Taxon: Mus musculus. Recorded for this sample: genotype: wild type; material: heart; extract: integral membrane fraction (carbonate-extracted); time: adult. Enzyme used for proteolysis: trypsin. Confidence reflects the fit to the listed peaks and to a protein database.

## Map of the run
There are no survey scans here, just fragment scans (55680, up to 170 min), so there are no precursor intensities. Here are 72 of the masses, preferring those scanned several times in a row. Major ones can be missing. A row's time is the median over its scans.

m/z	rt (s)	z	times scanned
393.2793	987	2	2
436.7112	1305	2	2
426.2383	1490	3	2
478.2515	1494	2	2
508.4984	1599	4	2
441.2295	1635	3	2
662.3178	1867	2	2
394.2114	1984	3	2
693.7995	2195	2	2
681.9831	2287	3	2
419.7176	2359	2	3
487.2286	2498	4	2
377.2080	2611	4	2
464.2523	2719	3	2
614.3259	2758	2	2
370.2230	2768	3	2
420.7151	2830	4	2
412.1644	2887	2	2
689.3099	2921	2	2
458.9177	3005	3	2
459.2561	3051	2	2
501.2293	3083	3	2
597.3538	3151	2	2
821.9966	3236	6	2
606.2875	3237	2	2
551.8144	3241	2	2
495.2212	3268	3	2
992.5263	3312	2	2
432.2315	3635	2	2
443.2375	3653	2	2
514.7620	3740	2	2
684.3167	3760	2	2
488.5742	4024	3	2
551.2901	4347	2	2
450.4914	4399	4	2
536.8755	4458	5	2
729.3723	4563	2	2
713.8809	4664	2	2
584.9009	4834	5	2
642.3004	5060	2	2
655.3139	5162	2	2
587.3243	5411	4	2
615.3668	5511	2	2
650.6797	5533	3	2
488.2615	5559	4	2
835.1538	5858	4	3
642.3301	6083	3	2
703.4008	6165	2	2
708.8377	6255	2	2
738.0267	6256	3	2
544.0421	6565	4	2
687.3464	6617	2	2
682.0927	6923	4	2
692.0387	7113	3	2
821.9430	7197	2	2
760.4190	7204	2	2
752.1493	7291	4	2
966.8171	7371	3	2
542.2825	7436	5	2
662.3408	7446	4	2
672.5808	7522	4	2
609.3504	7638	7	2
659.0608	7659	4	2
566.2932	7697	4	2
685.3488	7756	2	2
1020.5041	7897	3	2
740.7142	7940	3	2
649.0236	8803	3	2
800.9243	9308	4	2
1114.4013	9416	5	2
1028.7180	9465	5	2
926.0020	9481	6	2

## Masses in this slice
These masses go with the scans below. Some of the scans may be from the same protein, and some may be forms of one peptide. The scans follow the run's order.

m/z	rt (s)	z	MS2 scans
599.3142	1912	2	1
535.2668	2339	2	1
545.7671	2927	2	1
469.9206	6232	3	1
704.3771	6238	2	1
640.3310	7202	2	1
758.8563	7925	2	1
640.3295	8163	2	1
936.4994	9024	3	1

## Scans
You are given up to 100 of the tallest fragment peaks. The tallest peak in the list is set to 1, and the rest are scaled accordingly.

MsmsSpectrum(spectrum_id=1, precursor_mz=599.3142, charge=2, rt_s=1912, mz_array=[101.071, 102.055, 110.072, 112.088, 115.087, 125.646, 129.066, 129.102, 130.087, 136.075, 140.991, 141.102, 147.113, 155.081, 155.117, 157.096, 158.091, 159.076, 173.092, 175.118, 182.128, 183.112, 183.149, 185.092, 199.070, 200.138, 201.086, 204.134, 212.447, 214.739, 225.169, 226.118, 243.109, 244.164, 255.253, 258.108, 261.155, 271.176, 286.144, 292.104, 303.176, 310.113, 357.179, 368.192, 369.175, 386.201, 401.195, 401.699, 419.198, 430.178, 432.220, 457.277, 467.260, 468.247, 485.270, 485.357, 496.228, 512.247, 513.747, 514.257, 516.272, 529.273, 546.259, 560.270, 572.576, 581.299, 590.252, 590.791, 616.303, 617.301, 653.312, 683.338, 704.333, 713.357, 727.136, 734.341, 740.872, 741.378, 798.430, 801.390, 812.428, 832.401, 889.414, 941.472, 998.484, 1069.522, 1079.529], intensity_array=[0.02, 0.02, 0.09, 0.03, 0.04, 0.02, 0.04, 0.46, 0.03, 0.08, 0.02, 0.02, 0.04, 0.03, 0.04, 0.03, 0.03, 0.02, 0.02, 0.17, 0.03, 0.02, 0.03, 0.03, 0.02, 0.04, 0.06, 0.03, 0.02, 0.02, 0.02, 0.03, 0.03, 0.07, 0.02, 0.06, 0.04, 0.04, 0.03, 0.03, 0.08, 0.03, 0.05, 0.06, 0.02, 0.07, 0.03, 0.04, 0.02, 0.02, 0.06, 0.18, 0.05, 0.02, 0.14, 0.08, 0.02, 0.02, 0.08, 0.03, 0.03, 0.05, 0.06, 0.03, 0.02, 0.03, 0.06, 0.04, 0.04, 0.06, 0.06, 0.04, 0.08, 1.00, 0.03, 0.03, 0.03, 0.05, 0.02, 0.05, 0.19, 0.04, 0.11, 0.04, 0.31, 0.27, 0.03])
Labelled peaks: 101.071 -> internal AG-CO, 102.055 -> Imm-E, 112.088 -> Imm-R-NH3, 129.066 -> internal AG, 157.096 -> internal PS-CO, 158.091 -> y(1)-NH3, 173.092 -> internal EA-CO, 175.118 -> y(1), 182.128 -> b(2)-H2O, 183.112 -> b(2)-NH3, 185.092 -> internal PS, 200.138 -> b(2), 201.086 -> internal EA, 258.108 -> internal AGE, 303.176 -> y(3), 357.179 -> y(7) 2+, 368.192 -> b(4)-H2O, 369.175 -> b(4)-NH3, 386.201 -> b(4), 432.220 -> y(4), 457.277 -> a(5), 467.260 -> b(5)-H2O, 468.247 -> b(5)-NH3, 485.270 -> b(5), 512.247 -> y(5)-NH3, 529.273 -> y(5), 590.791 -> prec-NH3 2+, 616.303 -> y(6), 713.357 -> y(7), 812.428 -> y(8), 941.472 -> y(9), 998.484 -> y(10), 1069.522 -> y(11)
Matches:
- KAGEVPSPEAGR - 99%
Source protein: Mitochondrial fission process protein 1 (Mtfp1, Q9CRB8)

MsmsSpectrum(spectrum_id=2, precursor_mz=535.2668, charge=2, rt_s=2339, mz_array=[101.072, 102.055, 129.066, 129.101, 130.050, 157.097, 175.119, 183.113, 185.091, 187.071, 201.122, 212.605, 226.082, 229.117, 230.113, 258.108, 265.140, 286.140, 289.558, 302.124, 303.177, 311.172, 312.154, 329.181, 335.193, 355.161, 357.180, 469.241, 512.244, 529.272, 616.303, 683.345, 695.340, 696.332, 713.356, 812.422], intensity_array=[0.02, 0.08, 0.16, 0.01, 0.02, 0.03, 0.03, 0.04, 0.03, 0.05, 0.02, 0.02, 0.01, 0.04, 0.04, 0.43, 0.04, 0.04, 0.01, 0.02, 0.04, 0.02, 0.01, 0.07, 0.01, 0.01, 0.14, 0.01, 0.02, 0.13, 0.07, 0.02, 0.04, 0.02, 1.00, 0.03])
Relative to scan 1, the neutral mass is about 128.09 Da lighter. Shared peaks include scan 1's y(1), y(3), y(5), y(6), y(7) and y(8). Moved by the same mass: scan 1's b(4) to 258.108 (b(3) here), b(5) to 357.180 (b(4) here).
Labelled peaks: 101.072 -> a(2), 102.055 -> Imm-E, 129.066 -> b(2), 157.097 -> internal PS-CO, 175.119 -> y(1), 185.091 -> internal PS, 187.071 -> internal GE, 201.122 -> internal EV-CO, 229.117 -> internal EV, 230.113 -> a(3), 258.108 -> b(3), 265.140 -> y(5) 2+, 286.140 -> internal GEV, 303.177 -> y(3), 329.181 -> a(4), 355.161 -> internal PEAG, 357.180 -> b(4), 512.244 -> y(5)-NH3, 529.272 -> y(5), 616.303 -> y(6), 695.340 -> y(7)-H2O, 696.332 -> y(7)-NH3, 713.356 -> y(7), 812.422 -> y(8)
Matches:
- AGEVPSPEAGR - 99%
Source protein: Mitochondrial fission process protein 1 (Mtfp1, Q9CRB8)

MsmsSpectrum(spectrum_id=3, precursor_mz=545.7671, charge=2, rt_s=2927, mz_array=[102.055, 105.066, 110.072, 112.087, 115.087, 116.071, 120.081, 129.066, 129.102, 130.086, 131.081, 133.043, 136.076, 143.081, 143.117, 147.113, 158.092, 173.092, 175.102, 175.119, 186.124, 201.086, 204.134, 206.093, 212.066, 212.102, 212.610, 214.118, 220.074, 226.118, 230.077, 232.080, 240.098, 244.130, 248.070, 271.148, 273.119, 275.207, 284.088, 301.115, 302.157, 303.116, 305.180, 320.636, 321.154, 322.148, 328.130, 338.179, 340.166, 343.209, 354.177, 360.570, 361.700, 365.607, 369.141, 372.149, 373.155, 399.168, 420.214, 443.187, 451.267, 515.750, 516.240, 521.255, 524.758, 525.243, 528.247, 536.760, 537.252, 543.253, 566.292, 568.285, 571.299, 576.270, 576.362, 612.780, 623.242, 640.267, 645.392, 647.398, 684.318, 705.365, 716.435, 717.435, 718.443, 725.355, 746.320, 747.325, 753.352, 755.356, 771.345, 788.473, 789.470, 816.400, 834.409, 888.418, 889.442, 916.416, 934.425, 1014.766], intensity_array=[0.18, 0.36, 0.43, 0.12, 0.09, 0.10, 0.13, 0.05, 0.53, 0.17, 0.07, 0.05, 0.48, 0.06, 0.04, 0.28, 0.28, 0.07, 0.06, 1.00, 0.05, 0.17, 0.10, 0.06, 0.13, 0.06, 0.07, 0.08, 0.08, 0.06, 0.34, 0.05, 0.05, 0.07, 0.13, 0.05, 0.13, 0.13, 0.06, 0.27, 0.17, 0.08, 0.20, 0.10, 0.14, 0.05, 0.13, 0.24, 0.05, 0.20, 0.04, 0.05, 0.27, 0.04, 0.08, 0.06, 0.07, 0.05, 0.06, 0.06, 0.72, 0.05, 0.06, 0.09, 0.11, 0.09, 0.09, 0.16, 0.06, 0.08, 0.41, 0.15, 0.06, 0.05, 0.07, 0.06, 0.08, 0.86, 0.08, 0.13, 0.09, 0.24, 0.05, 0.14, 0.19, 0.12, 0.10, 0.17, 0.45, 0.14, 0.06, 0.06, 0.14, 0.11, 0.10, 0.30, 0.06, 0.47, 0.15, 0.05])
Labelled peaks: 102.055 -> Imm-E, 112.087 -> Imm-R-NH3, 129.066 -> internal GA, 136.076 -> Imm-Y, 158.092 -> y(1)-NH3, 173.092 -> internal AE-CO, 175.119 -> y(1), 201.086 -> internal AE, 212.102 -> a(3), 240.098 -> b(3), 320.636 -> b(6) 2+, 321.154 -> y(2)-NH3, 338.179 -> y(2), 361.700 -> y(5) 2+, 369.141 -> b(4), 451.267 -> y(3), 525.243 -> b(5), 536.760 -> prec-H2O 2+, 537.252 -> prec-NH3 2+, 566.292 -> y(4), 623.242 -> b(6)-NH3, 640.267 -> b(6), 705.365 -> y(5)-NH3, 725.355 -> a(7), 753.352 -> b(7), 834.409 -> y(6)-NH3, 888.418 -> a(8), 916.416 -> b(8)
Matches:
- [Gln->pyro-Glu]-QGAERDLYR - 99%
Source protein: Mitochondrial fission process protein 1 (Mtfp1, Q9CRB8)

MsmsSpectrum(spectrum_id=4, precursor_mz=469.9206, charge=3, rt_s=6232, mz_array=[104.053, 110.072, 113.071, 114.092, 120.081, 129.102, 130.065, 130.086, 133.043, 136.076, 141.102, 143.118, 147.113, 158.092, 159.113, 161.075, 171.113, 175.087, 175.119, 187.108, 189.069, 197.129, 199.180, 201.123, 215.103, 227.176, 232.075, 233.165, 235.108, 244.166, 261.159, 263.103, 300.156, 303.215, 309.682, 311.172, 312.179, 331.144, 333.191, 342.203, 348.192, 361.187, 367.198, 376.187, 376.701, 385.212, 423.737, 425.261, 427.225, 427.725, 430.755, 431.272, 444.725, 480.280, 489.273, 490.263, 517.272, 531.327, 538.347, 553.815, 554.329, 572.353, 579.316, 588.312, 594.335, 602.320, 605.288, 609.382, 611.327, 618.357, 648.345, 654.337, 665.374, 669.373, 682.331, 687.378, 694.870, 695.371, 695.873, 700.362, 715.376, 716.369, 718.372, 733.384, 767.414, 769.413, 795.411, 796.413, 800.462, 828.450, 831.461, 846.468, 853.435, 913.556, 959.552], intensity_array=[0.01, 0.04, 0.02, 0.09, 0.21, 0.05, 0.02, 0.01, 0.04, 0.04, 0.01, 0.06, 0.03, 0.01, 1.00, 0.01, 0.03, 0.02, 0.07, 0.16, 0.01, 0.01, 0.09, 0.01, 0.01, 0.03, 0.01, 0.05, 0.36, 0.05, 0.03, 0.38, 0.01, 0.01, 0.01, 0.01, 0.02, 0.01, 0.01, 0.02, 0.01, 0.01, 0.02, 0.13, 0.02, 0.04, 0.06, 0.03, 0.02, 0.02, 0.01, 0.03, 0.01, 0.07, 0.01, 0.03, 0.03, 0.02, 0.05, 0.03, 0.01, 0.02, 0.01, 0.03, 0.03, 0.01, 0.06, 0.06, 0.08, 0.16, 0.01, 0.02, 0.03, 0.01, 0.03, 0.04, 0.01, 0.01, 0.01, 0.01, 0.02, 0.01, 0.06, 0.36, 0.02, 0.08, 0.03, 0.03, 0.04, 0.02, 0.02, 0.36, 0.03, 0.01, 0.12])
Labelled peaks: 120.081 -> Imm-F, 129.102 -> y(1)-H2O, 130.086 -> y(1)-NH3, 147.113 -> y(1), 159.113 -> a(2), 187.108 -> b(2), 199.180 -> internal LL-CO, 215.103 -> internal VD, 227.176 -> internal LL, 233.165 -> internal FL-CO, 235.108 -> internal DF-CO, 261.159 -> internal FL, 263.103 -> internal DF, 303.215 -> y(2), 309.682 -> y(5) 2+, 342.203 -> internal LLD, 367.198 -> y(6) 2+, 376.187 -> internal DFL, 423.737 -> y(7) 2+, 480.280 -> y(8) 2+, 489.273 -> internal DFLL, 531.327 -> y(4), 553.815 -> y(9) 2+, 602.320 -> y(10)-H2O 2+, 611.327 -> y(10) 2+, 618.357 -> y(5), 715.376 -> y(6)-H2O, 733.384 -> y(6), 828.450 -> y(7)-H2O, 846.468 -> y(7), 959.552 -> y(8)
Matches:
- SVDFLLDSS[Formyl]LRK - 80%
- SVDFLLDS[Formyl]SLRK - 5%
The peaks do not settle the modification site.
Source protein: Mitochondrial fission process protein 1 (Mtfp1, Q9CRB8)

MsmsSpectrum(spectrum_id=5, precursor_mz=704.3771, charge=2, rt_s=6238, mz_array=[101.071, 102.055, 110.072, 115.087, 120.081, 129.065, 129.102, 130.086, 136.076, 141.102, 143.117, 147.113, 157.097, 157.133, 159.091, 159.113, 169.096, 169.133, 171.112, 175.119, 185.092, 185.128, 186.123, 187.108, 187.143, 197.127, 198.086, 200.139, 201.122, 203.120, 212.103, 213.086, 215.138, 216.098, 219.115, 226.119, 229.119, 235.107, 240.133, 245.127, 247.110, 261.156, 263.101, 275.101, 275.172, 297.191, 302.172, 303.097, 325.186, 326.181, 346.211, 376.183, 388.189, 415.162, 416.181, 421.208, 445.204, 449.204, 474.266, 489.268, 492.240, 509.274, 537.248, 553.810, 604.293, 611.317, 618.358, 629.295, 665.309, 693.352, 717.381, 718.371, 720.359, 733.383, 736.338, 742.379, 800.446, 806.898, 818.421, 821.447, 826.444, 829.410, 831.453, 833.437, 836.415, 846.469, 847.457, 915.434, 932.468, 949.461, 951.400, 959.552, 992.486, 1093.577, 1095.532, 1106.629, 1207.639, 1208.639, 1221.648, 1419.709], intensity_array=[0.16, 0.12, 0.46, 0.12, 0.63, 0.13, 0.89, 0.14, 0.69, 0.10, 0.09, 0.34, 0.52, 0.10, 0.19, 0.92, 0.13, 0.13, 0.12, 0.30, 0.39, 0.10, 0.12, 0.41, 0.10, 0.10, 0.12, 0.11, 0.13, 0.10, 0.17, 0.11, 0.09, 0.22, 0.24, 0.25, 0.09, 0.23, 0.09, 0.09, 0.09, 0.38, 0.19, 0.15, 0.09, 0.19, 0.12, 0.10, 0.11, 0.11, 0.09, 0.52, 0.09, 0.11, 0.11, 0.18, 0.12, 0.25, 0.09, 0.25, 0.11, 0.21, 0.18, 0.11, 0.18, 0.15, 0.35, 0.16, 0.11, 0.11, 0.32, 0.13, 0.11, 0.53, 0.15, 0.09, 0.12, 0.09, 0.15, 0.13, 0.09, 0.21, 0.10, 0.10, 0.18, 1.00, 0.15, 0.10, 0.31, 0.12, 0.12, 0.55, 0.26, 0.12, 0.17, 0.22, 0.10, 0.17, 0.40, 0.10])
Labelled peaks: 120.081 -> Imm-F, 129.102 -> y(1)-H2O, 130.086 -> y(1)-NH3, 147.113 -> y(1), 159.113 -> a(2), 169.096 -> b(2)-H2O, 187.108 -> b(2), 421.208 -> a(4), 449.204 -> b(4), 489.268 -> internal DFLL, 553.810 -> y(9) 2+, 618.358 -> y(5), 733.383 -> y(6), 846.469 -> y(7), 959.552 -> y(8), 1106.629 -> y(9), 1221.648 -> y(10)
Matches:
- SVDFLLDS[Formyl]SLRK - 45%
- SVDFLLDSS[Formyl]LRK - 45%
The peaks do not settle the modification site.
Source protein: Mitochondrial fission process protein 1 (Mtfp1, Q9CRB8)

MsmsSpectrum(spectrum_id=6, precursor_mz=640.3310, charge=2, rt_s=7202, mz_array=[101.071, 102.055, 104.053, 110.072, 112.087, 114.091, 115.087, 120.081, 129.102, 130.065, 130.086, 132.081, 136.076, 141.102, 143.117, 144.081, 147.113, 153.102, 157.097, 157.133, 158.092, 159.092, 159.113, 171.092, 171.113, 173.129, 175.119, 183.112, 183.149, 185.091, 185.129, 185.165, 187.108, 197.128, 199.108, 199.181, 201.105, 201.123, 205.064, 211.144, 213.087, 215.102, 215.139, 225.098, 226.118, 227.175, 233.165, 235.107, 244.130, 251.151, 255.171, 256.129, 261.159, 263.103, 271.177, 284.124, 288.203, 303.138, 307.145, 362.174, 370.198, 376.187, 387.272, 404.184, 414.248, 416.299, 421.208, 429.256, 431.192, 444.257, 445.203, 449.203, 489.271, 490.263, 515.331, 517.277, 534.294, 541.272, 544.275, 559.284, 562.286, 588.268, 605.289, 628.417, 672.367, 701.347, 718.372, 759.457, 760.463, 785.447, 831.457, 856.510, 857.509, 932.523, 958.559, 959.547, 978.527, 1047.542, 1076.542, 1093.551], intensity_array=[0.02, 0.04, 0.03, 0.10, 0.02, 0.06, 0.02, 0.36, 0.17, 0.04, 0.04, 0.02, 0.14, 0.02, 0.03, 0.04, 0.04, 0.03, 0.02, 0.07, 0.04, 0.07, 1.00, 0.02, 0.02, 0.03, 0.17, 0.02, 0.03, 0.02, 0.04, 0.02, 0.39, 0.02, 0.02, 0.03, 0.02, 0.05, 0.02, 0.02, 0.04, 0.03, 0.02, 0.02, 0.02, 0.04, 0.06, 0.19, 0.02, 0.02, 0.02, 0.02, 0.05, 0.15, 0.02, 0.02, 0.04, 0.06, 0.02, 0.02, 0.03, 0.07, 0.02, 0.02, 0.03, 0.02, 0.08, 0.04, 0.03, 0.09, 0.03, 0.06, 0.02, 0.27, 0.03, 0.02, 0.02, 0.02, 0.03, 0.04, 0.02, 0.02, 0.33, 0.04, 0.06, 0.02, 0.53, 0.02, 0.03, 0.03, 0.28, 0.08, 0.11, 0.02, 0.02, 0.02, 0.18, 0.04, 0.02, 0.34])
Labelled peaks: 112.087 -> Imm-R-NH3, 120.081 -> Imm-F, 158.092 -> y(1)-NH3, 159.113 -> a(2), 173.129 -> internal SL-CO, 175.119 -> y(1), 183.112 -> internal SL-H2O, 187.108 -> b(2), 199.181 -> internal LL-CO, 201.123 -> internal SL, 215.102 -> internal VD, 227.175 -> internal LL, 233.165 -> internal FL-CO, 235.107 -> internal DF-CO, 261.159 -> internal FL, 263.103 -> internal DF, 271.177 -> y(2)-NH3, 284.124 -> b(3)-H2O, 288.203 -> y(2), 376.187 -> internal DFL, 421.208 -> a(4), 431.192 -> b(4)-H2O, 449.203 -> b(4), 489.271 -> internal DFLL, 490.263 -> y(4), 534.294 -> a(5), 544.275 -> b(5)-H2O, 562.286 -> b(5), 605.289 -> y(5), 701.347 -> y(6)-NH3, 718.372 -> y(6), 831.457 -> y(7), 978.527 -> y(8), 1093.551 -> y(9)
Matches:
- SVDFLLDS[Formyl]SLR - 45%
- SVDFLLDSS[Formyl]LR - 45%
The peaks do not settle the modification site.
Source protein: Mitochondrial fission process protein 1 (Mtfp1, Q9CRB8)

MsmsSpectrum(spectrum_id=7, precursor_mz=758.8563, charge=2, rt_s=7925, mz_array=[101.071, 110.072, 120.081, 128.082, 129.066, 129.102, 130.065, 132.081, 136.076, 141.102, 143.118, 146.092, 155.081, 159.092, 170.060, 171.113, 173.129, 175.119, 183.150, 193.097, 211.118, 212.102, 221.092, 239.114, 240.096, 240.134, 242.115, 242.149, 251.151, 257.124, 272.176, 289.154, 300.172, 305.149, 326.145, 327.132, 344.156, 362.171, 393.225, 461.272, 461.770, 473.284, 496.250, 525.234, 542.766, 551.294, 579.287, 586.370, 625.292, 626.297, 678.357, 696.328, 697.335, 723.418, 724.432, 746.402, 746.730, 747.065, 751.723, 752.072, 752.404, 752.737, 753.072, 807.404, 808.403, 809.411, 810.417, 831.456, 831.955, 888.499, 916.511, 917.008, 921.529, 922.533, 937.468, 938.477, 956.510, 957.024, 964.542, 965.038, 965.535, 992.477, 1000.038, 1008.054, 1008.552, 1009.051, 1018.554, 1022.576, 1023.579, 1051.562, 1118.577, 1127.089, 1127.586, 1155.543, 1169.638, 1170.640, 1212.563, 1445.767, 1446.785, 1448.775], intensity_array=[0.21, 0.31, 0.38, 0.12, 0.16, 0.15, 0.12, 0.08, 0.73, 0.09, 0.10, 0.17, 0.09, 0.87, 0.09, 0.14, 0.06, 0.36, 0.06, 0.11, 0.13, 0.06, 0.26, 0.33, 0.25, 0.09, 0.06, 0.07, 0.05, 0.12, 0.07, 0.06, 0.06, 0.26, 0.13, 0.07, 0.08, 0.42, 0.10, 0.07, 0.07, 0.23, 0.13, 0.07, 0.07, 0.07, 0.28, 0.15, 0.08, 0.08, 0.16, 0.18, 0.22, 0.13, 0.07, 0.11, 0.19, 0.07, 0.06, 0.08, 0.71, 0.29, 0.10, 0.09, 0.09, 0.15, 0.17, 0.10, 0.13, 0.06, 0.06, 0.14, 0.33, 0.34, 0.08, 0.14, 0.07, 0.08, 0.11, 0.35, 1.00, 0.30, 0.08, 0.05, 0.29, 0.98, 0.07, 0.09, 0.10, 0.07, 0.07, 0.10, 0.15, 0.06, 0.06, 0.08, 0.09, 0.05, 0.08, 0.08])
Labelled peaks: 120.081 -> Imm-F, 136.076 -> Imm-Y, 175.119 -> y(1), 305.149 -> b(2), 344.156 -> b(3)-H2O, 362.171 -> b(3), 393.225 -> y(3), 525.234 -> b(4), 579.287 -> y(5), 678.357 -> y(6), 807.404 -> y(7), 992.477 -> y(9), 1155.543 -> y(10), 1212.563 -> y(11)
Matches:
- [Formyl]-YLGYANEVGEAFR - 90%
Source protein: Mitochondrial fission process protein 1 (Mtfp1, Q9CRB8)

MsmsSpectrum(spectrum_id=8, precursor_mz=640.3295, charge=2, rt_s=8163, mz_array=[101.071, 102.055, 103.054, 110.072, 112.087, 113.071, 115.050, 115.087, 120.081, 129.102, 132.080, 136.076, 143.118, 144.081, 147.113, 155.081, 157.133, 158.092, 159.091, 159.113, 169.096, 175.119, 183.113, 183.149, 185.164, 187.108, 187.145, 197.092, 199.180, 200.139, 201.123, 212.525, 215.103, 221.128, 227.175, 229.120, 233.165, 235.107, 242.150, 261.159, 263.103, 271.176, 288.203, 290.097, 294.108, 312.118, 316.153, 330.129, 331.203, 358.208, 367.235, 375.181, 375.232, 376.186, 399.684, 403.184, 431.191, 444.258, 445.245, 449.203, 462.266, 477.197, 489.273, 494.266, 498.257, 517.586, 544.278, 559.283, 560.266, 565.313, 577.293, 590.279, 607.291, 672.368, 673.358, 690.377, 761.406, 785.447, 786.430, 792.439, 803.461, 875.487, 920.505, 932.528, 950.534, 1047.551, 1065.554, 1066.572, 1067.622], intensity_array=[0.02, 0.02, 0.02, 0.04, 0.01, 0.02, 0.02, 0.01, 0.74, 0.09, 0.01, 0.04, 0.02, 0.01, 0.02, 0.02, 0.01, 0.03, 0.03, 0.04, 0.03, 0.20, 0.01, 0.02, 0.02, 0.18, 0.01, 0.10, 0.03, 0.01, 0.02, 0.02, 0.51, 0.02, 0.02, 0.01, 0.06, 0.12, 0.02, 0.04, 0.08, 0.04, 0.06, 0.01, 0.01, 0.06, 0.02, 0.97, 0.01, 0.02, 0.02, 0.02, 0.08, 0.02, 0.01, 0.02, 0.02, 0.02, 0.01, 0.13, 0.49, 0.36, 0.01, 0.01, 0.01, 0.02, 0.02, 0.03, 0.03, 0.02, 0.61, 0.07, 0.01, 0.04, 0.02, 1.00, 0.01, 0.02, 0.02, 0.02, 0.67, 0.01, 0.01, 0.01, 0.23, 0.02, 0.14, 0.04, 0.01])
Labelled peaks: 112.087 -> Imm-R-NH3, 120.081 -> Imm-F, 158.092 -> y(1)-NH3, 175.119 -> y(1), 183.113 -> internal SL-H2O, 187.108 -> a(2), 197.092 -> b(2)-H2O, 199.180 -> internal LL-CO, 201.123 -> internal SL, 215.103 -> b(2), 227.175 -> internal LL, 229.120 -> internal LD, 233.165 -> internal FL-CO, 235.107 -> internal DF-CO, 261.159 -> internal FL, 263.103 -> internal DF, 271.176 -> y(2)-NH3, 288.203 -> y(2), 290.097 -> internal DSS, 312.118 -> b(3)-H2O, 330.129 -> b(3), 358.208 -> y(3)-NH3, 375.232 -> y(3), 376.186 -> internal DFL, 403.184 -> internal LDSS, 444.258 -> y(4)-H2O, 449.203 -> a(4), 462.266 -> y(4), 477.197 -> b(4), 489.273 -> internal DFLL, 559.283 -> y(5)-H2O, 560.266 -> y(5)-NH3, 577.293 -> y(5), 590.279 -> b(5), 672.368 -> y(6)-H2O, 690.377 -> y(6), 785.447 -> y(7)-H2O, 786.430 -> y(7)-NH3, 803.461 -> y(7), 950.534 -> y(8), 1047.551 -> y(9)-H2O, 1065.554 -> y(9)
Matches:
- [Formyl]-SVDFLLDSSLR - 80%
- S[Formyl]VDFLLDSSLR - 5%
The peaks do not settle the modification site.
Source protein: Mitochondrial fission process protein 1 (Mtfp1, Q9CRB8)

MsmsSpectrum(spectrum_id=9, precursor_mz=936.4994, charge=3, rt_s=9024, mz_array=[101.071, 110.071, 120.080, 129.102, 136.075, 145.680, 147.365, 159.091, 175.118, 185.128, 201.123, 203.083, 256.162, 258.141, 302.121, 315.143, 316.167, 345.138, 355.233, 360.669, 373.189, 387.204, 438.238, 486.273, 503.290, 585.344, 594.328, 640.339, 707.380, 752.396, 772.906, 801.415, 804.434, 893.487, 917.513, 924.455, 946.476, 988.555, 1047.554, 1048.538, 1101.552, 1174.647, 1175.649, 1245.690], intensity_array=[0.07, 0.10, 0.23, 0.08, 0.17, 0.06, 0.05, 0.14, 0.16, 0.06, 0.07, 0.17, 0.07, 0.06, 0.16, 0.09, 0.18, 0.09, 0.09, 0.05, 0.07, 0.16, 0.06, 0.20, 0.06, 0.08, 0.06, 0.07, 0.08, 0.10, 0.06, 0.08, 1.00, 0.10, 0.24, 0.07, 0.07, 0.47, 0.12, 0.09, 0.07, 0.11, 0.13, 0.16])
Labelled peaks: 120.080 -> Imm-F, 159.091 -> Imm-W, 175.118 -> y(1), 185.128 -> internal AL, 201.123 -> internal SL, 203.083 -> b(2), 256.162 -> internal ALA, 258.141 -> internal ASV, 316.167 -> b(3), 355.233 -> internal ALAV, 387.204 -> b(4), 486.273 -> b(5), 503.290 -> y(4), 585.344 -> b(6), 707.380 -> y(6), 801.415 -> b(8), 804.434 -> y(7), 917.513 -> y(8), 988.555 -> y(9), 1047.554 -> b(10), 1174.647 -> y(11), 1175.649 -> y(11) iso1, 1245.690 -> y(12)
Matches:
- MALAVVDTFVWQ[Deamidated]SLASVAIPGFTINR - 75%
- MALAVVDTFVWQSLASVAIPGFTINR via the M+1 peak - 15%
Either deamidation, or the instrument picked a heavier isotope.
Source protein: Mitochondrial fission process protein 1 (Mtfp1, Q9CRB8)

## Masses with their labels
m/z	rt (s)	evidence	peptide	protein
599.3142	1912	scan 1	KAGEVPSPEAGR	Mtfp1
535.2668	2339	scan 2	AGEVPSPEAGR	Mtfp1
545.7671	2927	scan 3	[Gln->pyro-Glu]-QGAERDLYR	Mtfp1
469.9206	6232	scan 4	SVDFLLDSS[Formyl]LRK (site uncertain)	Mtfp1
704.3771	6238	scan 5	SVDFLLDS[Formyl]SLRK (site uncertain)	Mtfp1
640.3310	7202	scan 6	SVDFLLDS[Formyl]SLR (site uncertain)	Mtfp1
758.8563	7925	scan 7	[Formyl]-YLGYANEVGEAFR	Mtfp1
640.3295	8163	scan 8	[Formyl]-SVDFLLDSSLR (site uncertain)	Mtfp1
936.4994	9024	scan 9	MALAVVDTFVWQ[Deamidated]SLASVAIPGFTINR (uncertain)	Mtfp1

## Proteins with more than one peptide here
- Scans 1, 2, 3, 4, 5, 6, 7, 8 and 9: 7 peptides of Mitochondrial fission process protein 1 (Mtfp1, Q9CRB8). These scans cover residues 7-15, 21-33, 62-73, 77-102 and 144-155 of its 166 residues.